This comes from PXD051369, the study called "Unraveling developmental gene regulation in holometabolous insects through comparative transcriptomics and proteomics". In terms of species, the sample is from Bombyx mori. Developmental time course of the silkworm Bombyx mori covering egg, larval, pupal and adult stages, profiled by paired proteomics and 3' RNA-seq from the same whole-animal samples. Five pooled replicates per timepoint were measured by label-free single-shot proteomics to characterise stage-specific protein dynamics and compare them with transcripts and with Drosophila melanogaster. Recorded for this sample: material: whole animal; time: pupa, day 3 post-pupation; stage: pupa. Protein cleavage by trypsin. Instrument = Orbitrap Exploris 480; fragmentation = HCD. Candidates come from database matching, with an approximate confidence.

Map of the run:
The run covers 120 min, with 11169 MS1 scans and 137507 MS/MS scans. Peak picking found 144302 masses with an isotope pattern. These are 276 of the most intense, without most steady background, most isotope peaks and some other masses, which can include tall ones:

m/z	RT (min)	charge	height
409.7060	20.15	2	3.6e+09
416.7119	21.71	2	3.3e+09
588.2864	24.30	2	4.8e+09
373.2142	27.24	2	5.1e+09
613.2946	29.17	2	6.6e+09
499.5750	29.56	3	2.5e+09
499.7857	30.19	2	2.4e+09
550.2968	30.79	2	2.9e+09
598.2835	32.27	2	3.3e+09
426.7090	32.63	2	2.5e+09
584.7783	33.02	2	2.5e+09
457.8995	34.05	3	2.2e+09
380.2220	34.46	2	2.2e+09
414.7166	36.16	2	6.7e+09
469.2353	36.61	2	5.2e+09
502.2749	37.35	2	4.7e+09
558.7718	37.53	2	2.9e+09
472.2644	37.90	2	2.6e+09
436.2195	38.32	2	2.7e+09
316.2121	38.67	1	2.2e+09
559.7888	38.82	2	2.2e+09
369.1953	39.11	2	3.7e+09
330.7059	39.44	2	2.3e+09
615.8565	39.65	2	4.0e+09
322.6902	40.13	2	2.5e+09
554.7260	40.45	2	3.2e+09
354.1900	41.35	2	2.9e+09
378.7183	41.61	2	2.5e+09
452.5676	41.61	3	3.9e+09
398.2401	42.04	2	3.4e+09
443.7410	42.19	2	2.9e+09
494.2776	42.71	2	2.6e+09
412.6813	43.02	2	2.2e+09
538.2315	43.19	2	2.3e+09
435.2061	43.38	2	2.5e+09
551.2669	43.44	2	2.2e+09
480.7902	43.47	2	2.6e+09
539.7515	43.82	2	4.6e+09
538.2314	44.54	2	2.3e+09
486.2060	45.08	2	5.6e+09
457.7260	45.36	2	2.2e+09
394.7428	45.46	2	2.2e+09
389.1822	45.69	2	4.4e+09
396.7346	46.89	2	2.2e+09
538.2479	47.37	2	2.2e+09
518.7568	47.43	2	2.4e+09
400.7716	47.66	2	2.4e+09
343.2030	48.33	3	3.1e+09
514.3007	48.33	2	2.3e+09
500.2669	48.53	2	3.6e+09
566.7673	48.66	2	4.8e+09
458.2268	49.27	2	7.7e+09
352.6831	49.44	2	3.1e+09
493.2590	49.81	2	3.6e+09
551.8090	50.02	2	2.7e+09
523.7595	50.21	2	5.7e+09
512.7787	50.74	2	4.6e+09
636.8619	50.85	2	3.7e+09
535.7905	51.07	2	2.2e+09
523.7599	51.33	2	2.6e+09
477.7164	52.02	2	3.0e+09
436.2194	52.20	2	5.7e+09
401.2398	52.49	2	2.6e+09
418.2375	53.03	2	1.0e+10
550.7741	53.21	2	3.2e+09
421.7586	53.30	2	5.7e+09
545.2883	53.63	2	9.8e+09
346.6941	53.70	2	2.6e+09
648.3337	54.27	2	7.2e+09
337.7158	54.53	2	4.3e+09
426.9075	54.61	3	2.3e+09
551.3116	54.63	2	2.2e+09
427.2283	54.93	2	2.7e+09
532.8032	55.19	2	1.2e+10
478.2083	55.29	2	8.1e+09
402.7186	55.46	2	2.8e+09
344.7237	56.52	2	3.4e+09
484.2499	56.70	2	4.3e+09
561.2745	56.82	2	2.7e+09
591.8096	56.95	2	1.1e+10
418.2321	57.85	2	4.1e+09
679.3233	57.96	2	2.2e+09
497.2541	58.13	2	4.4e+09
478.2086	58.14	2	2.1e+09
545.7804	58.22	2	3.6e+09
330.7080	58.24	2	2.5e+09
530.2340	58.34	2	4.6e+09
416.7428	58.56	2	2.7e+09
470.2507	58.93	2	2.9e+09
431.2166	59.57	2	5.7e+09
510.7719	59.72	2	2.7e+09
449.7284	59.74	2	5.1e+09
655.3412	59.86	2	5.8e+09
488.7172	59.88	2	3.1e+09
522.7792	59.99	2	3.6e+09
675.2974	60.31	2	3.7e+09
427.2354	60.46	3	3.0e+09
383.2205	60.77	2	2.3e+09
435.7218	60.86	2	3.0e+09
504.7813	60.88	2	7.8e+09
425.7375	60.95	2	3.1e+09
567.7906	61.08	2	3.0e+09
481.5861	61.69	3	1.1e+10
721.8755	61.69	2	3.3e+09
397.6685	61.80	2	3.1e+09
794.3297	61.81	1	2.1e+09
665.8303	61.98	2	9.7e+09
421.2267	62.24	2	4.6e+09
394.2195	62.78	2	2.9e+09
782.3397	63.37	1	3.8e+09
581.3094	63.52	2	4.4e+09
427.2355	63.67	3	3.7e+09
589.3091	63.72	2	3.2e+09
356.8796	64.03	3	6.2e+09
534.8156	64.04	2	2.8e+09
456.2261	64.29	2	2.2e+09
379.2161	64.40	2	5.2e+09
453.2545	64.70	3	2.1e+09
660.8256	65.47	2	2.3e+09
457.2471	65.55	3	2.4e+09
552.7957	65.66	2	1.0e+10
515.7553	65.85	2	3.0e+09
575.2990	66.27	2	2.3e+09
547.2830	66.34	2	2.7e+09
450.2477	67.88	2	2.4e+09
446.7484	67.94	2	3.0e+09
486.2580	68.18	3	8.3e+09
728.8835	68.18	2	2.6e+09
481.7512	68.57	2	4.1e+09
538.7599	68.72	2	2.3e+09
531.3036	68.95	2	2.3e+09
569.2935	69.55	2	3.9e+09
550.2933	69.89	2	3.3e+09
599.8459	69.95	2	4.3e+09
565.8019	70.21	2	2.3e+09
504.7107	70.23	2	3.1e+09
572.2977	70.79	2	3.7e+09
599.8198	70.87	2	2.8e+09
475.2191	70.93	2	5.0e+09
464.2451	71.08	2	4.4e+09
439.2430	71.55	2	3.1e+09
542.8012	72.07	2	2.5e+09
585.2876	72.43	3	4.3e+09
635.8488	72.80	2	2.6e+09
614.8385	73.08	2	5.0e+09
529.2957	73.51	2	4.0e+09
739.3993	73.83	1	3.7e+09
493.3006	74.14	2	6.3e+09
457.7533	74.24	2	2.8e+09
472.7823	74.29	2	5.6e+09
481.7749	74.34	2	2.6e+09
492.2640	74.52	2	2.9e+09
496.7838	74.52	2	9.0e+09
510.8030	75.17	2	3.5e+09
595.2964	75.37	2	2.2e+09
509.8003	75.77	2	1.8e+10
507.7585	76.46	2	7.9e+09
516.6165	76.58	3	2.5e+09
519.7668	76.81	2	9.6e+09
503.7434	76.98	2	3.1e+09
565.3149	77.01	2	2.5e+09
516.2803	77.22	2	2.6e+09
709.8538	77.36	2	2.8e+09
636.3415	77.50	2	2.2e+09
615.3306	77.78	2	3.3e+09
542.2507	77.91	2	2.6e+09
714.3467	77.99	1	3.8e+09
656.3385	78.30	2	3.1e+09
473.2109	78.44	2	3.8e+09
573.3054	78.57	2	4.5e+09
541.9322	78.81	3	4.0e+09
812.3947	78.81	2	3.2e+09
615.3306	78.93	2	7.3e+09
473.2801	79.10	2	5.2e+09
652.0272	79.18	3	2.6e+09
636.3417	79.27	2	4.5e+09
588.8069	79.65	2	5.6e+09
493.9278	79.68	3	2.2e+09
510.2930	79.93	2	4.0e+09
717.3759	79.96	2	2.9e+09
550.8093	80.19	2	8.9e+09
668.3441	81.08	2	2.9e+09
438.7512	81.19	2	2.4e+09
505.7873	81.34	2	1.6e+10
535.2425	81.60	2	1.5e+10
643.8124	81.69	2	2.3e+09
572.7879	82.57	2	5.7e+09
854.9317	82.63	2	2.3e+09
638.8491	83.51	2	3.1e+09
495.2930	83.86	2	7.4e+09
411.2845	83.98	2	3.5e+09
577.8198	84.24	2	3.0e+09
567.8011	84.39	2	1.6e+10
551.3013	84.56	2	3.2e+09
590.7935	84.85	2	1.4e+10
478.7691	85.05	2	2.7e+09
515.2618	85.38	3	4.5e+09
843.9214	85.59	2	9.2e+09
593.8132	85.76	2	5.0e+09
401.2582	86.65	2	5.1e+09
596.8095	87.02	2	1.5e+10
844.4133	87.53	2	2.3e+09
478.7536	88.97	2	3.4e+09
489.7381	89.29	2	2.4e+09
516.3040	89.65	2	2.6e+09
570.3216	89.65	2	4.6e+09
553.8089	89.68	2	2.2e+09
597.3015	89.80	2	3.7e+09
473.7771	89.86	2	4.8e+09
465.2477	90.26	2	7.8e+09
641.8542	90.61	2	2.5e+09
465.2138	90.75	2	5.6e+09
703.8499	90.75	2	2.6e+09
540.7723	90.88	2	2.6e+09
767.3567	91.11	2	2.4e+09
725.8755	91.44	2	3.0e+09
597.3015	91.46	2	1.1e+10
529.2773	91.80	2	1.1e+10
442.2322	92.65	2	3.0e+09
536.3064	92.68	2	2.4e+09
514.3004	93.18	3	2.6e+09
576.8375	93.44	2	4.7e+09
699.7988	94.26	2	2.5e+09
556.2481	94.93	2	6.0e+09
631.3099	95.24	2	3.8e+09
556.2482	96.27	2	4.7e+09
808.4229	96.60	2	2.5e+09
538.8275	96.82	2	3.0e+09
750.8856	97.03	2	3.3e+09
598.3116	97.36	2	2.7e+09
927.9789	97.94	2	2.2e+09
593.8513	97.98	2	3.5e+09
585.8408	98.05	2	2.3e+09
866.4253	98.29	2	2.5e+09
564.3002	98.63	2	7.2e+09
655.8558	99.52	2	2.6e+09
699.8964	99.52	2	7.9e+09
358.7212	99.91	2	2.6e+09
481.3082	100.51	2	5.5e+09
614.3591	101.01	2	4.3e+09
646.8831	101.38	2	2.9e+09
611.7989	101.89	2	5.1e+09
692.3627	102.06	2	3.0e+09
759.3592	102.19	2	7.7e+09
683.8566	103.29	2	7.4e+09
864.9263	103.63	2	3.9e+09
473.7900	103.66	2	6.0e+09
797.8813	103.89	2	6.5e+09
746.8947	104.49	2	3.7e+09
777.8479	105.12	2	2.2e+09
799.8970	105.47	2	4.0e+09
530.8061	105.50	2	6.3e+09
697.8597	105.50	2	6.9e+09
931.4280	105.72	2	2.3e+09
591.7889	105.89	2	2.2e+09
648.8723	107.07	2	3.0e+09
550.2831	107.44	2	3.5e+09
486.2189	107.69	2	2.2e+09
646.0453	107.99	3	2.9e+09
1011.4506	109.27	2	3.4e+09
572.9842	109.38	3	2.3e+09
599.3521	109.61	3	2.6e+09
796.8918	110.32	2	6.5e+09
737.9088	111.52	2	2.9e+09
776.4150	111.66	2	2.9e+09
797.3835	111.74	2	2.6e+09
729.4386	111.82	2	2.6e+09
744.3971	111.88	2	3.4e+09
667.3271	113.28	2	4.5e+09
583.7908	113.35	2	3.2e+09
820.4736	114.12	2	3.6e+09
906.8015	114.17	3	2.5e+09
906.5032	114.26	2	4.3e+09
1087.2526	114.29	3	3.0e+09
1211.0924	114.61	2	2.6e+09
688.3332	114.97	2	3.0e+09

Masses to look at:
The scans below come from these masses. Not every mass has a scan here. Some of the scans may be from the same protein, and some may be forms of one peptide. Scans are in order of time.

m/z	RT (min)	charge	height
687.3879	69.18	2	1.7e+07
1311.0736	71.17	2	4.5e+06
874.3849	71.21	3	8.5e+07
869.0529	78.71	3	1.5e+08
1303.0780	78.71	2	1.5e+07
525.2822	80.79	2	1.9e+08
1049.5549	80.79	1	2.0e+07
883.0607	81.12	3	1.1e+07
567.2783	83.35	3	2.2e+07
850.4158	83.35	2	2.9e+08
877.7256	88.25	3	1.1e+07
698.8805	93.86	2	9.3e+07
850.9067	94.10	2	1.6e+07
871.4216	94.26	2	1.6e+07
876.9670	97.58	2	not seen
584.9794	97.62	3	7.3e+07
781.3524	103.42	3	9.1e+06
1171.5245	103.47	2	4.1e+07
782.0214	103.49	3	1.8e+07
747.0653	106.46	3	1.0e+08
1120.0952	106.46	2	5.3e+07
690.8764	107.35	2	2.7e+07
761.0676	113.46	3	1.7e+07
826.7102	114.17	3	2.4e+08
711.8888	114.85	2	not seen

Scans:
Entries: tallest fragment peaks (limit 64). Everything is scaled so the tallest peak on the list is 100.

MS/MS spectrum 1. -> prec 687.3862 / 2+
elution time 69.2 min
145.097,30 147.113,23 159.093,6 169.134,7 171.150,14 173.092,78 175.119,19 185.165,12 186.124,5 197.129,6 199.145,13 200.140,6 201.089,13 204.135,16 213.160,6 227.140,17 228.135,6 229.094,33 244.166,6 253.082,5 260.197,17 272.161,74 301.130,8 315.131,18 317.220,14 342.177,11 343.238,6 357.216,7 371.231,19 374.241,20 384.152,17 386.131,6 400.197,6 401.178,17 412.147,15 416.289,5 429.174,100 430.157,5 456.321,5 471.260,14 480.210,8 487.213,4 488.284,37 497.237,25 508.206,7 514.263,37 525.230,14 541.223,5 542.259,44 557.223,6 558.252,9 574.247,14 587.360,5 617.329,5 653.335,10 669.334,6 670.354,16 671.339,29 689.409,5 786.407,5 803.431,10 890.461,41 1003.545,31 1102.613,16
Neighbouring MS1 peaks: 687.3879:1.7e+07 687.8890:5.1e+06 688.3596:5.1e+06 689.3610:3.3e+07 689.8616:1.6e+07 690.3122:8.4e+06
Proposed peptide: TAVVISDTGNVIGK (0.99)
Matched peaks: {"147.113": "y1", "204.135": "y2", "317.220": "y3", "416.289": "y4", "803.431": "y8", "890.461": "y9", "1003.545": "y10", "1102.613": "y11", "173.092": "b2", "272.161": "b3", "371.231": "b4", "186.124": "y2-H2O", "786.407": "y8-NH3", "145.097": "a2", "244.166": "a3"}

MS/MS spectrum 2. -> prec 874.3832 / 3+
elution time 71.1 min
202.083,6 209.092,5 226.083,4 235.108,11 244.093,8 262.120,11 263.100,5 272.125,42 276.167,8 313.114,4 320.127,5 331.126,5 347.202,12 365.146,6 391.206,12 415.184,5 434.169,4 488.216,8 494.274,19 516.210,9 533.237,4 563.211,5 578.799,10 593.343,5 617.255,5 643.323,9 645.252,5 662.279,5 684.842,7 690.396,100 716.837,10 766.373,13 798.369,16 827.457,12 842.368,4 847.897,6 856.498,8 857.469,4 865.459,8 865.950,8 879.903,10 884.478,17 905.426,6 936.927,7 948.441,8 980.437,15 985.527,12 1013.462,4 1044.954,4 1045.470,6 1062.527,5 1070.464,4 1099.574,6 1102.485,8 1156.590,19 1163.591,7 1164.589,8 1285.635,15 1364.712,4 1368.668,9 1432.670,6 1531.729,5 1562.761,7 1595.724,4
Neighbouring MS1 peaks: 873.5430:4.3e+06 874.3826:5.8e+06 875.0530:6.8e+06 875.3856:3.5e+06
Proposed peptide: VGDFNESNYYM(+15.99)EGNTGHPVFATR (0.99)
Matched peaks: {"276.167": "y2", "347.202": "y3", "494.274": "y4", "593.343": "y5", "690.396": "y6", "827.457": "y7", "884.478": "y8", "985.527": "y9", "1099.574": "y10", "1156.590": "y11", "578.799": "y11²⁺", "1285.635": "y12", "643.323": "y12²⁺", "1432.670": "y13", "716.837": "y13²⁺", "1595.724": "y14", "798.369": "y14²⁺", "879.903": "y15²⁺", "936.927": "y16²⁺", "980.437": "y17²⁺", "1044.954": "y18²⁺", "272.125": "b3", "533.237": "b5", "662.279": "b6", "1368.668": "y13-CH4SO", "684.842": "y13-CH4SO²⁺", "1531.729": "y14-CH4SO", "766.373": "y14-CH4SO²⁺", "847.897": "y15-CH4SO²⁺", "948.441": "y17-CH4SO²⁺", "516.210": "b5-NH3", "645.252": "b6-NH3", "202.083": "SN internal", "226.083": "NE-H2O internal", "244.093": "NE internal", "262.120": "FN internal", "313.114": "NES-H2O internal", "320.127": "GDF internal", "331.126": "NES internal", "365.146": "SNY internal", "434.169": "GDFN internal"}

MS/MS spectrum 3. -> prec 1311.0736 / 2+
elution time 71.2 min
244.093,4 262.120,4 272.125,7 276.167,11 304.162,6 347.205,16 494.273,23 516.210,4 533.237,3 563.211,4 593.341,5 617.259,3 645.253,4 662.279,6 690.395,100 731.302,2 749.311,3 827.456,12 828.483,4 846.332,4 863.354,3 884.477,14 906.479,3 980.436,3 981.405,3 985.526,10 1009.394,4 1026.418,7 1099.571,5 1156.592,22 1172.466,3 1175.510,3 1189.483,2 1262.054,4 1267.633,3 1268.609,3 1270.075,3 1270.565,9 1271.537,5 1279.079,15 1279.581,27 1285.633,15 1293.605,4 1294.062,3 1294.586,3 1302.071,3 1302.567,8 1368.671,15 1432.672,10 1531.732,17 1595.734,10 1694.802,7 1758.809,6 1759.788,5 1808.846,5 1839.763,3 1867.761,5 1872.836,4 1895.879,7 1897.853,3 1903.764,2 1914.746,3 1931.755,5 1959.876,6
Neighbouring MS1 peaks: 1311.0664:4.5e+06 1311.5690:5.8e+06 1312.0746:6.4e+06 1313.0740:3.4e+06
The same neutral mass as scan 2, in a different charge state and at about the same time. Shared peaks include scan 2's y8, y9, y10, y11, y12, y13, y14 and y17²⁺.
Proposed peptide: VGDFNESNYYM(+15.99)EGNTGHPVFATR (0.99)
Matched peaks: {"276.167": "y2", "347.205": "y3", "494.273": "y4", "593.341": "y5", "690.395": "y6", "827.456": "y7", "884.477": "y8", "985.526": "y9", "1099.571": "y10", "1156.592": "y11", "1285.633": "y12", "1432.672": "y13", "1595.734": "y14", "1758.809": "y15", "1872.836": "y16", "1959.876": "y17", "980.436": "y17²⁺", "1175.510": "y20²⁺", "272.125": "b3", "533.237": "b5", "662.279": "b6", "749.311": "b7", "863.354": "b8", "1026.418": "b9", "1189.483": "b10", "1931.755": "b17", "1268.609": "y12-NH3", "1368.671": "y13-CH4SO", "1531.732": "y14-CH4SO", "1694.802": "y15-CH4SO", "1808.846": "y16-CH4SO", "1895.879": "y17-CH4SO", "516.210": "b5-NH3", "645.253": "b6-NH3", "731.302": "b7-H2O", "846.332": "b8-NH3", "1009.394": "b9-NH3", "1172.466": "b10-NH3", "1867.761": "b17-CH4SO", "1903.764": "a17", "1279.079": "precursor-CH4SO²⁺", "1302.071": "precursor-H2O²⁺", "1302.567": "precursor-NH3²⁺", "244.093": "NE internal", "262.120": "FN internal", "1279.581": "precursor-CH4SO²⁺+i"}

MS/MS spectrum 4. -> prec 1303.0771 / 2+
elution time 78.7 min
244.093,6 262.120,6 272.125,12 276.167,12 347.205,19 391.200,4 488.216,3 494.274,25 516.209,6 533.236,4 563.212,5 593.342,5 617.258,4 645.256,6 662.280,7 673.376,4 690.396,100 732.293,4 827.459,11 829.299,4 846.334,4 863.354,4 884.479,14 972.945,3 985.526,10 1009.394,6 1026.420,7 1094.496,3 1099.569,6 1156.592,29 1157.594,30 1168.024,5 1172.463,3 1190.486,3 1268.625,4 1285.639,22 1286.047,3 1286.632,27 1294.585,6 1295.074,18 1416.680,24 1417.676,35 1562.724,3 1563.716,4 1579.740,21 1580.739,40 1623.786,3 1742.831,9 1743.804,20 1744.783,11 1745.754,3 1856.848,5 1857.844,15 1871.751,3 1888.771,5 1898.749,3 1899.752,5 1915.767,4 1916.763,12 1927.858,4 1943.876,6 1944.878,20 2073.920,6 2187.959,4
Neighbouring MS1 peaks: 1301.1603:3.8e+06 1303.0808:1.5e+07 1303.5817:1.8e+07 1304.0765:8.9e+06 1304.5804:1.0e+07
Relative to scan 2, the neutral mass is about 15.99 Da lighter. Recurring here: scan 2's y5, y6, y7, y8, y9, y10, y11 and y12. Shifted by that mass: that scan's y13 to 1416.680, y14 to 1579.740.
Proposed peptide: VGDFNESNYYMEGNTGHPVFATR (0.99)
Matched peaks: {"276.167": "y2", "347.205": "y3", "494.274": "y4", "593.342": "y5", "690.396": "y6", "827.459": "y7", "884.479": "y8", "985.526": "y9", "1099.569": "y10", "1156.592": "y11", "1285.639": "y12", "1416.680": "y13", "1579.740": "y14", "1856.848": "y16", "1943.876": "y17", "272.125": "b3", "533.236": "b5", "662.280": "b6", "863.354": "b8", "1026.420": "b9", "1915.767": "b17", "673.376": "y6-NH3", "1562.724": "y14-NH3", "516.209": "b5-NH3", "645.256": "b6-NH3", "732.293": "b7-NH3", "846.334": "b8-NH3", "1009.394": "b9-NH3", "1172.463": "b10-NH3", "1898.749": "b17-NH3", "244.093": "NE internal", "262.120": "FN internal", "1157.594": "y11+i", "1286.632": "y12+i", "1417.676": "y13+i", "1563.716": "y14-NH3+i", "1580.739": "y14+i", "1899.752": "b17-NH3+i"}

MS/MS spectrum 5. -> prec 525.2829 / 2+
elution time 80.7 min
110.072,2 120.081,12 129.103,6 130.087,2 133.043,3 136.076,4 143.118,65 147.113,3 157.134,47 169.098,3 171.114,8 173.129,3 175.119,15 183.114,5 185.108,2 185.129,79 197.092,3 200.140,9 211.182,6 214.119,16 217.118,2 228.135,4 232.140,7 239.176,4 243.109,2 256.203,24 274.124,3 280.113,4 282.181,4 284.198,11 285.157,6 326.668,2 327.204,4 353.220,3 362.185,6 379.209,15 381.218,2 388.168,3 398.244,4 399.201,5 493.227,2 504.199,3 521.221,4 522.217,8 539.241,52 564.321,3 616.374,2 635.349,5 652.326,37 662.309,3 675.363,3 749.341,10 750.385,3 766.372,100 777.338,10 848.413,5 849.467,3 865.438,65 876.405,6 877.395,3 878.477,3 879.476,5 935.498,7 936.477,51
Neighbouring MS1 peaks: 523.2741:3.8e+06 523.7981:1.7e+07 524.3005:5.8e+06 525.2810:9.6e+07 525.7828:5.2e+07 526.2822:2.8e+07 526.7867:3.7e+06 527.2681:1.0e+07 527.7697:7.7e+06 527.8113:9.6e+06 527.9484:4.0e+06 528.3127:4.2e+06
Proposed peptide: IAVNIC(+57.02)FGR (0.99)
Matched peaks: {"175.119": "y1", "232.140": "y2", "379.209": "y3", "539.241": "y4", "652.326": "y5", "326.668": "y5²⁺", "766.372": "y6", "865.438": "y7", "936.477": "y8", "185.129": "b2", "284.198": "b3", "398.244": "b4", "362.185": "y3-NH3", "522.217": "y4-NH3", "749.341": "y6-NH3", "848.413": "y7-NH3", "381.218": "b4-NH3", "157.134": "a2", "256.203": "a3", "143.118": "AV-CO internal", "171.114": "AV internal", "200.140": "NI-CO internal", "214.119": "VN internal", "228.135": "NI internal", "274.124": "IC(+57.02) internal", "285.157": "AVN internal", "327.204": "VNI internal", "388.168": "NIC(+57.02) internal", "120.081": "immonium F", "133.043": "immonium C(cam)"}

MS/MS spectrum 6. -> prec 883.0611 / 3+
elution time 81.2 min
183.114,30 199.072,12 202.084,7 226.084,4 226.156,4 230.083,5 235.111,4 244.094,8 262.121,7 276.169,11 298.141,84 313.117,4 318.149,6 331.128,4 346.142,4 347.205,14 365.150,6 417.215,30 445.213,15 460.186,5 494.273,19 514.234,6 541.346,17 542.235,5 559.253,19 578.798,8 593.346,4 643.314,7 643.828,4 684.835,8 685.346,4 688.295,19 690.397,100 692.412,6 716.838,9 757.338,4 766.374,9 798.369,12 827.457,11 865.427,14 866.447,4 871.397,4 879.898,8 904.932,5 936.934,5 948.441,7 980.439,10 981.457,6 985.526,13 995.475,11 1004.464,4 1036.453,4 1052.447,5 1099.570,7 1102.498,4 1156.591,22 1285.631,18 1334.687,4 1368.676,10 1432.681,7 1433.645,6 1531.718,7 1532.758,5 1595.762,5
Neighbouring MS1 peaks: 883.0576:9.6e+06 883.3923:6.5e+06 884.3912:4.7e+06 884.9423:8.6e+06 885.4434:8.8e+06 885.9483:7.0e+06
Relative to scan 3, the neutral mass is about 26.03 Da heavier. Shared peaks include that scan's y6, y7, y9, y10, y11, y12, y13 and y17²⁺. Shifted by that mass: that scan's b5 to 559.253, b6 to 688.295.
Proposed peptide: (+26.02)-VGDFNESNYYM(+15.99)EGNTGHPVFATR (0.90)
Matched peaks: {"276.169": "y2", "347.205": "y3", "494.273": "y4", "593.346": "y5", "690.397": "y6", "827.457": "y7", "985.526": "y9", "1099.570": "y10", "1156.591": "y11", "578.798": "y11²⁺", "1285.631": "y12", "643.314": "y12²⁺", "1432.681": "y13", "716.838": "y13²⁺", "798.369": "y14²⁺", "879.898": "y15²⁺", "980.439": "y17²⁺", "183.114": "b2", "298.141": "b3", "445.213": "b4", "559.253": "b5", "688.295": "b6", "1368.676": "y13-CH4SO", "684.835": "y13-CH4SO²⁺", "766.374": "y14-CH4SO²⁺", "871.397": "y15-NH3²⁺", "948.441": "y17-CH4SO²⁺", "1036.453": "y18-NH3²⁺", "417.215": "a4", "202.084": "SN internal", "226.084": "NE-H2O internal", "244.094": "NE internal", "262.121": "FN internal", "313.117": "NES-H2O internal", "331.128": "NES internal"}

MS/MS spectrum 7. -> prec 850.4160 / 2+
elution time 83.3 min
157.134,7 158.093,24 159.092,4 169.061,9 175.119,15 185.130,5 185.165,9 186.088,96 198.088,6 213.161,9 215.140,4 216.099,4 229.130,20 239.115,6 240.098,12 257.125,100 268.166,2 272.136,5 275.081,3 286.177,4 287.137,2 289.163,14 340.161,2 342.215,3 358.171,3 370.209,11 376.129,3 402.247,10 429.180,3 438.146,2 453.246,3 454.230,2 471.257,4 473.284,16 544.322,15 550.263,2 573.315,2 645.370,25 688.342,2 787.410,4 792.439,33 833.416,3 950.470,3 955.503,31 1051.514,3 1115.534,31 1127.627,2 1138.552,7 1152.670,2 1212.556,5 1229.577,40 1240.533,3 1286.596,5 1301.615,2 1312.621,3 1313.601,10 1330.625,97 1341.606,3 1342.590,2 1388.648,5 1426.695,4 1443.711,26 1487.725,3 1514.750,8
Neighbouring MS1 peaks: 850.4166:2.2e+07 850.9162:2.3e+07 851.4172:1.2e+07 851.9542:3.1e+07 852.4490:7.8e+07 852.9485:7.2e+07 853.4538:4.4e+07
Proposed peptide: NAAITNC(+57.02)YFTAAINR (0.99)
Matched peaks: {"175.119": "y1", "289.163": "y2", "402.247": "y3", "473.284": "y4", "544.322": "y5", "645.370": "y6", "792.439": "y7", "955.503": "y8", "1115.534": "y9", "1229.577": "y10", "1330.625": "y11", "1443.711": "y12", "1514.750": "y13", "186.088": "b2", "257.125": "b3", "370.209": "b4", "471.257": "b5", "272.136": "y2-NH3", "1212.556": "y10-NH3", "1312.621": "y11-H2O", "1313.601": "y11-NH3", "1426.695": "y12-NH3", "169.061": "b2-NH3", "239.115": "b3-H2O", "240.098": "b3-NH3", "453.246": "b5-H2O", "454.230": "b5-NH3", "158.093": "a2", "229.130": "a3", "342.215": "a4", "157.134": "AI-CO internal", "185.130": "AI internal", "198.088": "TN-H2O internal", "215.140": "IT internal", "216.099": "TN internal", "268.166": "AIT-H2O internal", "275.081": "NC(+57.02) internal", "286.177": "AIT internal", "376.129": "TNC(+57.02) internal", "438.146": "NC(+57.02)Y internal"}

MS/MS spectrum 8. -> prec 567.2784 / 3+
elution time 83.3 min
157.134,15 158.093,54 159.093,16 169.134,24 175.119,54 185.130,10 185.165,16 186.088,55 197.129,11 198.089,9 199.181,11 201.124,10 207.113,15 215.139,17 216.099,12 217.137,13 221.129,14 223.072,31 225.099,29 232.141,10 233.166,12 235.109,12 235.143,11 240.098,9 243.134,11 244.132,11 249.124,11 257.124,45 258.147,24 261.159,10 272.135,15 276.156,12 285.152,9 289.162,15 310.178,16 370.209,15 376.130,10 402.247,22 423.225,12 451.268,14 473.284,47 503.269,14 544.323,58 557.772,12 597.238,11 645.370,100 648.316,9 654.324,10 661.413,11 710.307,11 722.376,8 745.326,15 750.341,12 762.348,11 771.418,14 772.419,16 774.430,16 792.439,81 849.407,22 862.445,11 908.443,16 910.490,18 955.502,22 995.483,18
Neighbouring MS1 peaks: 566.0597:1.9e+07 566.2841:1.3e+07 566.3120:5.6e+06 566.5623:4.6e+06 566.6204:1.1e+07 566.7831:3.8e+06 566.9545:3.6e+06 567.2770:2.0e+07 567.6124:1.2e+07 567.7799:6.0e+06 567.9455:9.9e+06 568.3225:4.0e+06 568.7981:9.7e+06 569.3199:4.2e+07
The same neutral mass as scan 7, in a different charge state and at about the same time. Recurring here: that scan's y1, y2, y3, y4, y5, y6, y7 and y8.
Proposed peptide: NAAITNC(+57.02)YFTAAINR (0.99)
Matched peaks: {"175.119": "y1", "289.162": "y2", "402.247": "y3", "473.284": "y4", "544.323": "y5", "645.370": "y6", "792.439": "y7", "955.502": "y8", "186.088": "b2", "257.124": "b3", "370.209": "b4", "745.326": "b7", "272.135": "y2-NH3", "774.430": "y7-H2O", "240.098": "b3-NH3", "158.093": "a2", "157.134": "AI-CO internal", "185.130": "AI internal", "197.129": "IT-H2O internal", "198.089": "TN-H2O internal", "215.139": "IT internal", "216.099": "TN internal", "221.129": "FT-CO internal", "244.132": "TAA internal", "249.124": "FT internal", "376.130": "TNC(+57.02) internal"}

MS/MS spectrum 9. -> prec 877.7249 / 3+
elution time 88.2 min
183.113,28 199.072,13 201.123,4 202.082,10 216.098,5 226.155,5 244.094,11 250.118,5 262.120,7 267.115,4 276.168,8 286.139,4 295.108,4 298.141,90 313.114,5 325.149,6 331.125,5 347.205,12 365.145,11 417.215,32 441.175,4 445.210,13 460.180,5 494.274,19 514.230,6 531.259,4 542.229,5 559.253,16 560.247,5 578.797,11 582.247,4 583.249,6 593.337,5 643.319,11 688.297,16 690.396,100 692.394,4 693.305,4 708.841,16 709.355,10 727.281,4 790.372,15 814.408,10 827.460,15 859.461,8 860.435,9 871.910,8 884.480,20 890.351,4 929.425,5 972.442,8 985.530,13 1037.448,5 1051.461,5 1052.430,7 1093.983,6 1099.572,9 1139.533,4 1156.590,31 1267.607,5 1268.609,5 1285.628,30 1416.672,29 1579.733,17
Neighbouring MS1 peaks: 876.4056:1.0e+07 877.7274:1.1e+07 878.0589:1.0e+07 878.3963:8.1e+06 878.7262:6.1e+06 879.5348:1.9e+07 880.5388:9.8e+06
Against scan 6, this peptide measures about 16.01 Da lighter. Shared peaks include scan 6's y6, y7, y9, y10, y11, y11²⁺, y12 and y12²⁺. Shifted by that mass, divided by the ion's charge: that scan's y13 to 1416.672, y13²⁺ to 708.841, y14²⁺ to 790.372, y15²⁺ to 871.910, y17²⁺ to 972.442.
Proposed peptide: (+26.02)-VGDFNESNYYMEGNTGHPVFATR (0.90)
Matched peaks: {"276.168": "y2", "347.205": "y3", "494.274": "y4", "593.337": "y5", "690.396": "y6", "827.460": "y7", "884.480": "y8", "985.530": "y9", "1099.572": "y10", "1156.590": "y11", "578.797": "y11²⁺", "1285.628": "y12", "643.319": "y12²⁺", "1416.672": "y13", "708.841": "y13²⁺", "1579.733": "y14", "790.372": "y14²⁺", "871.910": "y15²⁺", "972.442": "y17²⁺", "1093.983": "y19²⁺", "183.113": "b2", "298.141": "b3", "445.210": "b4", "559.253": "b5", "688.297": "b6", "1052.430": "b9", "1268.609": "y12-NH3", "542.229": "b5-NH3", "417.215": "a4", "531.259": "a5", "202.082": "SN internal", "216.098": "NT internal", "244.094": "NE internal", "262.120": "FN internal", "313.114": "NES-H2O internal", "331.125": "NES internal", "365.145": "SNY internal", "441.175": "NYY internal"}

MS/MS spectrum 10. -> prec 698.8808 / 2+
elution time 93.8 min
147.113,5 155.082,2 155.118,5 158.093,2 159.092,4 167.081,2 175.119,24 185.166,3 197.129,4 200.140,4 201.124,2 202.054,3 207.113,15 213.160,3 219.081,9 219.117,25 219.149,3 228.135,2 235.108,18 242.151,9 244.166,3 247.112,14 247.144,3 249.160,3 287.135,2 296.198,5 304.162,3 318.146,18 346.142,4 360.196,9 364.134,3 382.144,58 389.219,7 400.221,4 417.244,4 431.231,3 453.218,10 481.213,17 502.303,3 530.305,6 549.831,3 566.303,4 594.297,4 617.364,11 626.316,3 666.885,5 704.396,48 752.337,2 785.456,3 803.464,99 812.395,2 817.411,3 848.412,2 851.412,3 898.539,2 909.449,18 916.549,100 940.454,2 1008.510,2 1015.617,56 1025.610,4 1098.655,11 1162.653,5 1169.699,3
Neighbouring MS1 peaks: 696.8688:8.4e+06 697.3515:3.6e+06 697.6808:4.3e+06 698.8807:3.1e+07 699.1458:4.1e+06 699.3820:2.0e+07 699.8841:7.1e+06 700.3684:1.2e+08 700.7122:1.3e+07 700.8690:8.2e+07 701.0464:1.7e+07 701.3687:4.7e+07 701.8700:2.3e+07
Proposed peptide: YAM(+15.99)VIVSSILER (0.99)
Matched peaks: {"175.119": "y1", "304.162": "y2", "417.244": "y3", "617.364": "y5", "704.396": "y6", "803.464": "y7", "916.549": "y8", "1015.617": "y9", "1162.653": "y10", "235.108": "b2", "382.144": "b3", "481.213": "b4", "594.297": "b5", "158.093": "y1-NH3", "287.135": "y2-NH3", "400.221": "y3-NH3", "785.456": "y7-H2O", "898.539": "y8-H2O", "1098.655": "y10-CH4SO", "1169.699": "y11-CH4SO", "318.146": "b3-CH4SO", "364.134": "b3-H2O", "207.113": "a2", "453.218": "a4", "566.303": "a5", "666.885": "precursor-CH4SO²⁺", "185.166": "VI-CO internal", "201.124": "SI internal", "213.160": "VI internal", "219.081": "AM(+15.99) internal", "219.117": "M(+15.99)V-CO internal", "247.112": "M(+15.99)V internal", "360.196": "M(+15.99)VI internal", "431.231": "AM(+15.99)VI internal"}

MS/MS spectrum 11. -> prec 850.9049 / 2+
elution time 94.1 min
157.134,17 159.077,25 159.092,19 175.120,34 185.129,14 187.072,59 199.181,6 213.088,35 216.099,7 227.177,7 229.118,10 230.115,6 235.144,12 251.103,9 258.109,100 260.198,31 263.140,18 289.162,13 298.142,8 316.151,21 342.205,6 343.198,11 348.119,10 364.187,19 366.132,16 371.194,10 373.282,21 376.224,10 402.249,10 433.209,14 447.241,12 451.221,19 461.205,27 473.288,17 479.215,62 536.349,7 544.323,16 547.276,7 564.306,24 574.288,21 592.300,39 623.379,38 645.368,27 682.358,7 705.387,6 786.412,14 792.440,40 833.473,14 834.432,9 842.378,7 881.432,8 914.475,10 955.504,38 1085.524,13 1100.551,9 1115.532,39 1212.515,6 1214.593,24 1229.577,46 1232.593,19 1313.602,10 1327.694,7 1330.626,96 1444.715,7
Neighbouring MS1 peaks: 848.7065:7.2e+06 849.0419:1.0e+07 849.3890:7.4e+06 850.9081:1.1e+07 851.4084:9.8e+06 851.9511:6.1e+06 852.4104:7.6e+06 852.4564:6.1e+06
Compared with scan 7, this peptide measures about 0.98 Da heavier. Recurring here: scan 7's y4, y5, y6, y7, y8, y9, y10 and y11. Shifted by that mass: scan 7's b2 to 187.072, b3 to 258.109, b4 to 371.194.
Proposed peptide: N(+0.98)AAITNC(+57.02)YFTAAINR (0.98)
Matched peaks: {"175.120": "y1", "289.162": "y2", "402.249": "y3", "473.288": "y4", "544.323": "y5", "645.368": "y6", "792.440": "y7", "955.504": "y8", "1115.532": "y9", "1229.577": "y10", "1330.626": "y11", "187.072": "b2", "258.109": "b3", "371.194": "b4", "1313.602": "y11-NH3", "159.077": "a2", "230.115": "a3", "343.198": "a4", "157.134": "AI-CO internal", "185.129": "AI internal", "216.099": "TN internal"}

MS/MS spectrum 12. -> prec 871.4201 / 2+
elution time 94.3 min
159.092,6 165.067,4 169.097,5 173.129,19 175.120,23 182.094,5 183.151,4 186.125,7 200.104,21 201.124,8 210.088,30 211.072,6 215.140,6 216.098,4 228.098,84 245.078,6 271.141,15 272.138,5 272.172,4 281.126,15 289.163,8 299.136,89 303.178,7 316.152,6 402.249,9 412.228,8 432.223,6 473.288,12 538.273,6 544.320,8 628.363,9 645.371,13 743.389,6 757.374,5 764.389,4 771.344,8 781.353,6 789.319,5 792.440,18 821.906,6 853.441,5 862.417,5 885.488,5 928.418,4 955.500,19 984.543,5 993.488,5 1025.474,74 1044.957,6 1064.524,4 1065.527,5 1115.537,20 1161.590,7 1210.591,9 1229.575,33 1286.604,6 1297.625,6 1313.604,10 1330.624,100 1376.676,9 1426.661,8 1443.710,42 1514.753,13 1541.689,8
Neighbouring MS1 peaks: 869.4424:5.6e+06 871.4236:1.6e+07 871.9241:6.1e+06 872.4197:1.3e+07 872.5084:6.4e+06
Against scan 7, this peptide measures about 42.01 Da heavier. Shared peaks include that scan's y6, y7, y8, y9, y10, y11, y12 and y13. Shifted by that mass: that scan's b2 to 228.098, b3 to 299.136.
Proposed peptide: (+42.01)-NAAITNC(+57.02)YFTAAINR (0.75)
Matched peaks: {"175.120": "y1", "289.163": "y2", "402.249": "y3", "473.288": "y4", "544.320": "y5", "645.371": "y6", "792.440": "y7", "955.500": "y8", "1115.537": "y9", "1229.575": "y10", "1330.624": "y11", "1443.710": "y12", "1514.753": "y13", "228.098": "b2", "299.136": "b3", "272.138": "y2-NH3", "1313.604": "y11-NH3", "210.088": "b2-H2O", "211.072": "b2-NH3", "281.126": "b3-H2O", "200.104": "a2", "271.141": "a3", "862.417": "precursor-H2O²⁺", "215.140": "IT internal", "216.098": "TN internal"}

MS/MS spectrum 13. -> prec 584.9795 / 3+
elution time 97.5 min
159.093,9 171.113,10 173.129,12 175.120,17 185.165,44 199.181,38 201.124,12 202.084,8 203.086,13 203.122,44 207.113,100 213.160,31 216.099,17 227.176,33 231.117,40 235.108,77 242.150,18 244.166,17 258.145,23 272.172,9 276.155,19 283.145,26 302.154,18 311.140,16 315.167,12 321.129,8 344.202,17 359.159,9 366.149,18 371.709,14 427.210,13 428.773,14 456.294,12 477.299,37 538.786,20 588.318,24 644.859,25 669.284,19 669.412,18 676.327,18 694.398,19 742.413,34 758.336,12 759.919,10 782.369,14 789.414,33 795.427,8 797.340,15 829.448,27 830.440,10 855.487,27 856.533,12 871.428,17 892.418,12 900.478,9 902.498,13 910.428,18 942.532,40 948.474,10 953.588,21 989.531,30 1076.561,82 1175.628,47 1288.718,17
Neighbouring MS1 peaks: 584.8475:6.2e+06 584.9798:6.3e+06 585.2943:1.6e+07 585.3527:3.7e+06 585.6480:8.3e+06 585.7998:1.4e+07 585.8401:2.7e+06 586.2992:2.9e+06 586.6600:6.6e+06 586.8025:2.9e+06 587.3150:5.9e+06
Proposed peptide: YAMVIVSSILERDEK (0.99)
Matched peaks: {"276.155": "y2", "676.327": "y5", "789.414": "y6", "902.498": "y7", "989.531": "y8", "1076.561": "y9", "538.786": "y9²⁺", "1175.628": "y10", "588.318": "y10²⁺", "1288.718": "y11", "644.859": "y11²⁺", "694.398": "y12²⁺", "759.919": "y13²⁺", "795.427": "y14²⁺", "235.108": "b2", "366.149": "b3", "258.145": "y2-H2O", "207.113": "a2", "302.154": "AMV internal", "344.202": "MVI internal"}

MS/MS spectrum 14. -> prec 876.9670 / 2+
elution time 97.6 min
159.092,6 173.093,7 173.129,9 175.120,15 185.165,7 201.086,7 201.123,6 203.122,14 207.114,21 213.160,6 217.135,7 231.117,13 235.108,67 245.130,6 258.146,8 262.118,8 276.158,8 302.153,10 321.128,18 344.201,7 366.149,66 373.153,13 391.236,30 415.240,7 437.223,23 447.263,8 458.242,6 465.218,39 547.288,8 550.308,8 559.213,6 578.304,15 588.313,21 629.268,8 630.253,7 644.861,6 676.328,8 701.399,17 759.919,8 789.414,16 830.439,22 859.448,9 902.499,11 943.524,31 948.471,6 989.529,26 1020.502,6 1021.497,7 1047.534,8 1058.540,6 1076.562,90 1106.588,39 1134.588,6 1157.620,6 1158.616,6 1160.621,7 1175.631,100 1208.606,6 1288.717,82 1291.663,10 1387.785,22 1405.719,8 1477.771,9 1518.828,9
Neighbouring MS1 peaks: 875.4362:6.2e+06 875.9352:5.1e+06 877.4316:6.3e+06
Same neutral mass as scan 13, at another charge and at about the same time. Shared peaks include scan 13's y7, y8, y9, y10, y10²⁺, y11, y11²⁺ and y13²⁺.
Proposed peptide: YAMVIVSSILERDEK (0.99)
Matched peaks: {"276.158": "y2", "547.288": "y4", "676.328": "y5", "789.414": "y6", "902.499": "y7", "989.529": "y8", "1076.562": "y9", "1175.631": "y10", "588.313": "y10²⁺", "1288.717": "y11", "644.861": "y11²⁺", "1387.785": "y12", "1518.828": "y13", "759.919": "y13²⁺", "235.108": "b2", "366.149": "b3", "465.218": "b4", "578.304": "b5", "1477.771": "b13", "258.146": "y2-H2O", "1157.620": "y10-H2O", "207.114": "a2", "437.223": "a4", "550.308": "a5", "173.129": "SI-CO internal", "185.165": "VI-CO internal", "201.123": "SI internal", "203.122": "MV-CO internal", "213.160": "VI internal", "231.117": "MV internal", "302.153": "AMV internal", "344.201": "MVI internal", "415.240": "AMVI internal", "1158.616": "y10-H2O+i"}

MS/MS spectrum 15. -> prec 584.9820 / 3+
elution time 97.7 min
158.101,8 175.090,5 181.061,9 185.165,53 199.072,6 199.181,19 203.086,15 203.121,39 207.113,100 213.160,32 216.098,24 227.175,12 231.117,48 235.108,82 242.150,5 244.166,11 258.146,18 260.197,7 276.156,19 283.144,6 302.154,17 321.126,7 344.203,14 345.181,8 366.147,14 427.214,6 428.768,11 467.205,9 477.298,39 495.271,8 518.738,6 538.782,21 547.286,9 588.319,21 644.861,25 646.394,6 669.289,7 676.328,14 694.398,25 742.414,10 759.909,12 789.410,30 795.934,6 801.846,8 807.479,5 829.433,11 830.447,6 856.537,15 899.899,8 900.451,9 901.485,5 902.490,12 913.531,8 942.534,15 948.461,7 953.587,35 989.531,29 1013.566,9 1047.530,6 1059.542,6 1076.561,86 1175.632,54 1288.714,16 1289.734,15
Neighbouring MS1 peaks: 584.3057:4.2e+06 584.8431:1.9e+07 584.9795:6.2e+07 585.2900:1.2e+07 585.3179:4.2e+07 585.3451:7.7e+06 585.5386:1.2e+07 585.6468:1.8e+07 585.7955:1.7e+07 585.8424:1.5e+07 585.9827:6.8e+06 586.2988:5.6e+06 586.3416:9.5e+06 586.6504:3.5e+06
Same neutral mass as scan 14, at another charge and at about the same time. Recurring here: scan 14's y7, y8, y9, y10, y10²⁺, y11, y11²⁺ and y13²⁺.
Proposed peptide: YAMVIVSSILERDEK (0.99)
Matched peaks: {"276.156": "y2", "547.286": "y4", "676.328": "y5", "789.410": "y6", "902.490": "y7", "989.531": "y8", "495.271": "y8²⁺", "1076.561": "y9", "538.782": "y9²⁺", "1175.632": "y10", "588.319": "y10²⁺", "1288.714": "y11", "644.861": "y11²⁺", "694.398": "y12²⁺", "759.909": "y13²⁺", "235.108": "b2", "366.147": "b3", "258.146": "y2-H2O", "1059.542": "y9-NH3", "207.113": "a2", "175.090": "AM-CO internal", "185.165": "VI-CO internal", "199.181": "IL-CO internal", "203.086": "AM internal", "203.121": "MV-CO internal", "213.160": "VI internal", "227.175": "IL internal", "231.117": "MV internal", "302.154": "AMV internal", "344.203": "MVI internal"}

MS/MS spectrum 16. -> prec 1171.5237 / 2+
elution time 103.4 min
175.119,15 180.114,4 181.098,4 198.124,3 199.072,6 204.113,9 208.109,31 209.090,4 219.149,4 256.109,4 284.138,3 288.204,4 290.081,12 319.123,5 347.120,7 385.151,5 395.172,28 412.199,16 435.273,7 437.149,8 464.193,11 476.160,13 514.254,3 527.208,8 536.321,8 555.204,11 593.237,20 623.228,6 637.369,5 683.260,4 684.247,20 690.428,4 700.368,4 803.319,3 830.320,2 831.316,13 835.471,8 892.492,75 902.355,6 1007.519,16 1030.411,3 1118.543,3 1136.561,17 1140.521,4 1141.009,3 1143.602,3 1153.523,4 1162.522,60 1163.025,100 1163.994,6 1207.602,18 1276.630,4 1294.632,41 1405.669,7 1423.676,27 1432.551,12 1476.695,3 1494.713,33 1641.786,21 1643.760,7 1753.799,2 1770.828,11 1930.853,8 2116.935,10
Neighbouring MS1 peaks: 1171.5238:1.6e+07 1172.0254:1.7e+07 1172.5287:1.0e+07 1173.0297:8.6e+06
Proposed peptide: QPWC(+57.02)EFAESAEDGPTTTFLR (0.99)
Matched peaks: {"175.119": "y1", "288.204": "y2", "435.273": "y3", "536.321": "y4", "637.369": "y5", "835.471": "y7", "892.492": "y8", "1007.519": "y9", "1136.561": "y10", "1207.602": "y11", "1294.632": "y12", "1423.676": "y13", "1494.713": "y14", "1641.786": "y15", "1770.828": "y16", "1930.853": "y17", "2116.935": "y18", "412.199": "b3", "1118.543": "y10-H2O", "1276.630": "y12-H2O", "1405.669": "y13-H2O", "1476.695": "y14-H2O", "1753.799": "y16-NH3", "208.109": "b2-H2O", "209.090": "b2-NH3", "395.172": "b3-NH3", "555.204": "b4-NH3", "683.260": "b5-H2O", "684.247": "b5-NH3", "831.316": "b6-NH3", "902.355": "b7-NH3", "1030.411": "b8-H2O", "1432.551": "b12-H2O", "198.124": "a2", "1162.522": "precursor-H2O²⁺", "1163.025": "precursor-NH3²⁺", "284.138": "PW internal", "290.081": "C(+57.02)E internal", "319.123": "WC(+57.02)-CO internal", "347.120": "WC(+57.02) internal", "437.149": "C(+57.02)EF internal", "476.160": "WC(+57.02)E internal", "623.228": "WC(+57.02)EF internal"}

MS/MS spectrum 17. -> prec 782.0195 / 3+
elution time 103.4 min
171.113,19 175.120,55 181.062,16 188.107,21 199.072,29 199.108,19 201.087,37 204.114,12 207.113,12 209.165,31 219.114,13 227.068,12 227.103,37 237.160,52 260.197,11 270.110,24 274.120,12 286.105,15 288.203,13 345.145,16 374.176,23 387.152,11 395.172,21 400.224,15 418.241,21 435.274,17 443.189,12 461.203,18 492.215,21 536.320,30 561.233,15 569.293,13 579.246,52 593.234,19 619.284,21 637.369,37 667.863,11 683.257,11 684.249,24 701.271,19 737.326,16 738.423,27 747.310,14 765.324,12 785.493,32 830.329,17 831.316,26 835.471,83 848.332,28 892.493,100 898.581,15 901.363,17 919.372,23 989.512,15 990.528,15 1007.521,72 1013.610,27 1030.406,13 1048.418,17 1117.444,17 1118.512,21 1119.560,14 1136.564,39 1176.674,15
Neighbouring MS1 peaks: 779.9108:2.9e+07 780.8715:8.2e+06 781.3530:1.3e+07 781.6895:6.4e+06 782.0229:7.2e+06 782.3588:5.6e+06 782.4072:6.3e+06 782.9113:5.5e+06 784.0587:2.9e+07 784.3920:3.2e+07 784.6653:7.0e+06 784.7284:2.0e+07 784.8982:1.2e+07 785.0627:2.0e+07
Proposed peptide: QPWC(+57.02)EFAESAEDGPTTTFLR isolated at M+2 (0.99)
Matched peaks: {"175.120": "y1", "288.203": "y2", "435.274": "y3", "536.320": "y4", "637.369": "y5", "738.423": "y6", "835.471": "y7", "418.241": "y7²⁺", "892.493": "y8", "1007.521": "y9", "1136.564": "y10", "701.271": "b5", "848.332": "b6", "919.372": "b7", "1048.418": "b8", "989.512": "y9-H2O", "395.172": "b3-NH3", "683.257": "b5-H2O", "684.249": "b5-NH3", "830.329": "b6-H2O", "831.316": "b6-NH3", "901.363": "b7-H2O", "1030.406": "b8-H2O", "1117.444": "b9-H2O", "171.113": "PT-CO internal", "199.108": "PT internal", "201.087": "AE internal", "219.114": "FA internal", "270.110": "DGP internal"}

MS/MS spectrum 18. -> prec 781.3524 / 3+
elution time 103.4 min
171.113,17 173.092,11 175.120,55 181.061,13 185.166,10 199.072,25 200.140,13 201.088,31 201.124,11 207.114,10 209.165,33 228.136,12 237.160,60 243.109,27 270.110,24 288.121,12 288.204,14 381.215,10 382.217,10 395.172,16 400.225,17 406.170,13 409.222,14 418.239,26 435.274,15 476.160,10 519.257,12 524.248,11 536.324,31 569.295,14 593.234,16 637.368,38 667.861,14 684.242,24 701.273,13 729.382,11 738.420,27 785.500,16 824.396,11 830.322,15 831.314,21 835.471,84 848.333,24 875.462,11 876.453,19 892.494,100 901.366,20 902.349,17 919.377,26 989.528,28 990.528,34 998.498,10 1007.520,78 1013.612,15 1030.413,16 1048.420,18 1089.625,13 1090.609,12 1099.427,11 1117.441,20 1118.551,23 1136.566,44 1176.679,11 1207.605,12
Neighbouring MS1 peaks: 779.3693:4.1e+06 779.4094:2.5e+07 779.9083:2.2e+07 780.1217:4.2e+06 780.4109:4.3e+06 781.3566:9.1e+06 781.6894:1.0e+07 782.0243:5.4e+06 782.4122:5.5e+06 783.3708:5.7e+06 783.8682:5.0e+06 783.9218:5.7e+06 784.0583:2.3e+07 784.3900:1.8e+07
The same neutral mass as scan 16, at another charge and at about the same time. The peaks in common include scan 16's y3, y4, y5, y7, y8, y9, y10 and y11.
Proposed peptide: QPWC(+57.02)EFAESAEDGPTTTFLR (0.99)
Matched peaks: {"175.120": "y1", "288.204": "y2", "435.274": "y3", "536.324": "y4", "637.368": "y5", "738.420": "y6", "835.471": "y7", "418.239": "y7²⁺", "892.494": "y8", "1007.520": "y9", "1136.566": "y10", "1207.605": "y11", "701.273": "b5", "848.333": "b6", "919.377": "b7", "1048.420": "b8", "875.462": "y8-NH3", "1118.551": "y10-H2O", "395.172": "b3-NH3", "684.242": "b5-NH3", "830.322": "b6-H2O", "831.314": "b6-NH3", "901.366": "b7-H2O", "902.349": "b7-NH3", "1030.413": "b8-H2O", "1117.441": "b9-H2O", "173.092": "AE-CO internal", "201.088": "AE internal", "270.110": "DGP internal", "288.121": "AES internal", "476.160": "WC(+57.02)E internal"}

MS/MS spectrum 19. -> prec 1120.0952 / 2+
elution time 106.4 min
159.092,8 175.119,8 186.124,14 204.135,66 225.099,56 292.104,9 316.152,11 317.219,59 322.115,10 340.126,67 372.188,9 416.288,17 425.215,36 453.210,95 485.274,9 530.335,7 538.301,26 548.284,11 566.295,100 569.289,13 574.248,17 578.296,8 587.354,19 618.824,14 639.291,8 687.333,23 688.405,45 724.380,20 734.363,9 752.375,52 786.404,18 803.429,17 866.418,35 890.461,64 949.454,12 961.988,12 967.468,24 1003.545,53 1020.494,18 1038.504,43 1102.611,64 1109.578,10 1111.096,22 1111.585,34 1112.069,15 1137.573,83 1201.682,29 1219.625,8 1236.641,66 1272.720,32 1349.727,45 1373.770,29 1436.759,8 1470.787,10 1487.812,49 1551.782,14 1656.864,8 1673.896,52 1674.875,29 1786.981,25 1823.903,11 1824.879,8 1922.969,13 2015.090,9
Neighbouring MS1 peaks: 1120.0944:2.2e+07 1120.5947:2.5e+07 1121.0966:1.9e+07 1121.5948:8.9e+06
Relative to scan 1, the neutral mass is about 865.42 Da heavier. The peaks in common include that scan's y2, y3, y4, y8, y9, y10 and y11. Shifted by that mass: scan 1's b2 to 1038.504 (b9 here), b3 to 1137.573 (b10 here), b4 to 1236.641 (b11 here).
Proposed peptide: HSDILWNTAVVISDTGNVIGK (0.99)
Matched peaks: {"204.135": "y2", "317.219": "y3", "416.288": "y4", "530.335": "y5", "587.354": "y6", "688.405": "y7", "803.429": "y8", "890.461": "y9", "1003.545": "y10", "1102.611": "y11", "1201.682": "y12", "1272.720": "y13", "1373.770": "y14", "1487.812": "y15", "1673.896": "y16", "1786.981": "y17", "2015.090": "y19", "225.099": "b2", "340.126": "b3", "453.210": "b4", "566.295": "b5", "752.375": "b6", "866.418": "b7", "967.468": "b8", "1038.504": "b9", "1137.573": "b10", "569.289": "b10²⁺", "1236.641": "b11", "618.824": "b11²⁺", "1349.727": "b12", "1436.759": "b13", "1551.782": "b14", "1823.903": "b17", "1922.969": "b18", "961.988": "b18²⁺", "186.124": "y2-H2O", "786.404": "y8-NH3", "1470.787": "y15-NH3", "1656.864": "y16-NH3", "322.115": "b3-H2O", "548.284": "b5-H2O", "734.363": "b6-H2O", "949.454": "b8-H2O", "1020.494": "b9-H2O", "1219.625": "b11-NH3", "425.215": "a4", "538.301": "a5", "724.380": "a6", "1109.578": "a10", "1111.096": "precursor-H2O²⁺", "1111.585": "precursor-NH3²⁺", "316.152": "SDI internal", "372.188": "TGNV internal", "159.092": "immonium W"}

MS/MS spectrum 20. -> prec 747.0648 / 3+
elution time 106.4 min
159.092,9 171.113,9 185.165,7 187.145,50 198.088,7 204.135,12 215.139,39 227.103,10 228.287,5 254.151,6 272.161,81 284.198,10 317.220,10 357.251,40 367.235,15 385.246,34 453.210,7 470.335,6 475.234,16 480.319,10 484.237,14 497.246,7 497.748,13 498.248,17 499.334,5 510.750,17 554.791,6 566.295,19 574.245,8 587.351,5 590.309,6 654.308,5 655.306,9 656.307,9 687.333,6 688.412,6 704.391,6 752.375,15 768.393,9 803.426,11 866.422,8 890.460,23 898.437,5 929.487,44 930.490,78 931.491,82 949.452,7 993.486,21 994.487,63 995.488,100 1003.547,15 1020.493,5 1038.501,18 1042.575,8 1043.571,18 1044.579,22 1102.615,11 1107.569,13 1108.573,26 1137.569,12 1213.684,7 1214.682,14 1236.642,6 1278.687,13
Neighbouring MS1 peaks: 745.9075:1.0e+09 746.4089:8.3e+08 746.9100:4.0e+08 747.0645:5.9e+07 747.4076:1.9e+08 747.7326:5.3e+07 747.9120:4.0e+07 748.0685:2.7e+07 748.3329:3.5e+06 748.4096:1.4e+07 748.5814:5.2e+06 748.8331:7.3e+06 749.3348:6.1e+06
The same neutral mass as scan 19, at another charge and at about the same time. The peaks in common include that scan's b11, y2, y3, y6, y8, y9, y10 and y11.
Proposed peptide: HSDILWNTAVVISDTGNVIGK (0.99)
Matched peaks: {"204.135": "y2", "317.220": "y3", "587.351": "y6", "803.426": "y8", "890.460": "y9", "1003.547": "y10", "1102.615": "y11", "453.210": "b4", "566.295": "b5", "752.375": "b6", "866.422": "b7", "484.237": "b8²⁺", "1038.501": "b9", "1137.569": "b10", "1236.642": "b11", "949.452": "b8-H2O", "475.234": "b8-H2O²⁺", "1020.493": "b9-H2O", "510.750": "b9-H2O²⁺", "159.092": "immonium W"}
Looks chimeric with: TLGILPEIGFQM(+15.99)R, charge 2, m/z 745.91; its peaks: b2 215.139, b3 272.161, b4 385.246, y5 654.308, y8 993.486

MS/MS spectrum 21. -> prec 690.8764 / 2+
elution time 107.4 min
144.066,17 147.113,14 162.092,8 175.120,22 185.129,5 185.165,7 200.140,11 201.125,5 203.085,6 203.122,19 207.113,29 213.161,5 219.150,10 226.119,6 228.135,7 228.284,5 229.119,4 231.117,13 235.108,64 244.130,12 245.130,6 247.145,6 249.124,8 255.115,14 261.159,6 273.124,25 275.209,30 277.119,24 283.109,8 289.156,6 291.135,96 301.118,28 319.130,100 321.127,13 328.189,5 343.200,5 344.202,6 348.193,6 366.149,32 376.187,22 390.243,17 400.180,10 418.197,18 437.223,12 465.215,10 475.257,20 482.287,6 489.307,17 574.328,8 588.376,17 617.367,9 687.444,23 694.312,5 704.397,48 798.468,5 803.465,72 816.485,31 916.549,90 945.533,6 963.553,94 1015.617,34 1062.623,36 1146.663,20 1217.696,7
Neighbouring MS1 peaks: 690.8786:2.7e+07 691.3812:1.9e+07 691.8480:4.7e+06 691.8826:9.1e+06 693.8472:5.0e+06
Against scan 10, this peptide measures about 16.01 Da lighter. Shared peaks include scan 10's b2, y1, y5, y6, y7, y8 and y9. Moved by the same mass: that scan's b4 to 465.215, y10 to 1146.663.
Proposed peptide: YAMVIVSSILER (0.90)
Matched peaks: {"175.120": "y1", "617.367": "y5", "704.397": "y6", "803.465": "y7", "916.549": "y8", "1015.617": "y9", "1146.663": "y10", "1217.696": "y11", "235.108": "b2", "366.149": "b3", "465.215": "b4", "207.113": "a2", "437.223": "a4", "344.202": "MVI internal"}

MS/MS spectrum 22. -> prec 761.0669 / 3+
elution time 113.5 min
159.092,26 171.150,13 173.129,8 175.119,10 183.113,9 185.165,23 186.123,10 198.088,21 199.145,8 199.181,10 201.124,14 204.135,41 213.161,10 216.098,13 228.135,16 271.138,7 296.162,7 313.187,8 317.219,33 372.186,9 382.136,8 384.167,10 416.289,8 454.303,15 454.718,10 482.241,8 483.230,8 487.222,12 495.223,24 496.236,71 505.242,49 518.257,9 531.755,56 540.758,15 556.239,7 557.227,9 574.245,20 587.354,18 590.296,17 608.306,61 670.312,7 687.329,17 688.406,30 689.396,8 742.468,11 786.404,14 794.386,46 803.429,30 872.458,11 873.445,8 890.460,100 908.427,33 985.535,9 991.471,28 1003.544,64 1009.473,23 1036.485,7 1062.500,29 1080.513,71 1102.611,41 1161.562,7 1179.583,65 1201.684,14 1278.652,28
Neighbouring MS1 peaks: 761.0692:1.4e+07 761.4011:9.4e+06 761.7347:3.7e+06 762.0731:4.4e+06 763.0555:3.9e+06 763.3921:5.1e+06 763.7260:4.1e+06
Proposed peptide: no confident match

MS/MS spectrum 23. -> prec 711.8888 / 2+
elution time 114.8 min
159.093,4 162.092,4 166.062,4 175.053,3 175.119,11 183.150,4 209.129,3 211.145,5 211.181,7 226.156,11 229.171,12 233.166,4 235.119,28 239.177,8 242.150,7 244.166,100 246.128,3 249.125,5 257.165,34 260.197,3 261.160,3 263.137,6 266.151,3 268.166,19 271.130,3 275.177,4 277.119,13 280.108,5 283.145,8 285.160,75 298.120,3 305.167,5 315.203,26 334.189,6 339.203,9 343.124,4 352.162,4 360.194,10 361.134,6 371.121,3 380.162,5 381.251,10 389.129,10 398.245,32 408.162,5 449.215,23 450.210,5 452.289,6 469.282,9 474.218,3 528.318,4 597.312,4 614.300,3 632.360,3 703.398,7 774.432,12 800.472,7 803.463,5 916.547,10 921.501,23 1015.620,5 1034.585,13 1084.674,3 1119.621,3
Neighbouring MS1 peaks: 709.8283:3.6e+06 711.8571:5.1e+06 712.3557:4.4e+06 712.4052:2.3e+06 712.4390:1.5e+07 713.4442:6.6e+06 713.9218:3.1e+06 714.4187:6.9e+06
Proposed peptide: (+42.01)-YAMVIVSSILER (0.40)
Matched peaks: {"175.119": "y1", "803.463": "y7", "916.547": "y8", "1015.620": "y9", "277.119": "b2", "408.162": "b3", "1119.621": "b10", "249.125": "a2", "380.162": "a3"}

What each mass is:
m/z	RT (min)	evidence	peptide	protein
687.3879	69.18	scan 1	TAVVISDTGNVIGK	Beta-ureidopropionase (D2Y5R5)
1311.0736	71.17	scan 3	VGDFNESNYYM(+15.99)EGNTGHPVFATR	Beta-ureidopropionase (D2Y5R5)
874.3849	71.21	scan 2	VGDFNESNYYM(+15.99)EGNTGHPVFATR	Beta-ureidopropionase (D2Y5R5)
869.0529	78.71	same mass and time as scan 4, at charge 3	VGDFNESNYYMEGNTGHPVFATR	Beta-ureidopropionase (D2Y5R5)
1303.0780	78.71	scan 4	VGDFNESNYYMEGNTGHPVFATR	Beta-ureidopropionase (D2Y5R5)
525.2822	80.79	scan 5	IAVNIC(+57.02)FGR	Beta-ureidopropionase (D2Y5R5)
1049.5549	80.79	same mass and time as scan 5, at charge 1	IAVNIC(+57.02)FGR	Beta-ureidopropionase (D2Y5R5)
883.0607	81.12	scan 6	(+26.02)-VGDFNESNYYM(+15.99)EGNTGHPVFATR	Beta-ureidopropionase (D2Y5R5)
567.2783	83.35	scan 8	NAAITNC(+57.02)YFTAAINR	Beta-ureidopropionase (D2Y5R5)
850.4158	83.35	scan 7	NAAITNC(+57.02)YFTAAINR	Beta-ureidopropionase (D2Y5R5)
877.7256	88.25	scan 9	(+26.02)-VGDFNESNYYMEGNTGHPVFATR	Beta-ureidopropionase (D2Y5R5)
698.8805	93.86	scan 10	YAM(+15.99)VIVSSILER	Beta-ureidopropionase (D2Y5R5)
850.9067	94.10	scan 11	N(+0.98)AAITNC(+57.02)YFTAAINR	Beta-ureidopropionase (D2Y5R5)
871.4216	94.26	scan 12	(+42.01)-NAAITNC(+57.02)YFTAAINR (uncertain)	Beta-ureidopropionase (D2Y5R5), if the peptide is right
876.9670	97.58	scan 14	YAMVIVSSILERDEK	Beta-ureidopropionase (D2Y5R5)
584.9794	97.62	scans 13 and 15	YAMVIVSSILERDEK	Beta-ureidopropionase (D2Y5R5)
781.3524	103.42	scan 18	QPWC(+57.02)EFAESAEDGPTTTFLR	Beta-ureidopropionase (D2Y5R5)
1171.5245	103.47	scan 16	QPWC(+57.02)EFAESAEDGPTTTFLR	Beta-ureidopropionase (D2Y5R5)
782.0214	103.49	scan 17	QPWC(+57.02)EFAESAEDGPTTTFLR isolated at M+2	Beta-ureidopropionase (D2Y5R5)
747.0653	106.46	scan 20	HSDILWNTAVVISDTGNVIGK	Beta-ureidopropionase (D2Y5R5)
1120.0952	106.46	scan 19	HSDILWNTAVVISDTGNVIGK	Beta-ureidopropionase (D2Y5R5)
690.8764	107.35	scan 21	YAMVIVSSILER	Beta-ureidopropionase (D2Y5R5)
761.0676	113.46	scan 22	unlabelled	-
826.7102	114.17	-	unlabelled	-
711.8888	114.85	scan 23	(+42.01)-YAMVIVSSILER (only a guess)	Beta-ureidopropionase (D2Y5R5), if the peptide is right

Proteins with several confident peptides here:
- Scans 1, 2, 3, 4, 5, 6, 7, 8, 9, 10, 11, 13, 14, 15, 16, 17, 18, 19, 20 and 21: 8 peptides of Beta-ureidopropionase (100329149, D2Y5R5). These scans cover residues 133-152, 158-193, 202-224, 228-236 and 276-290 of its 391 residues. Scans 12 and 23 may belong here too.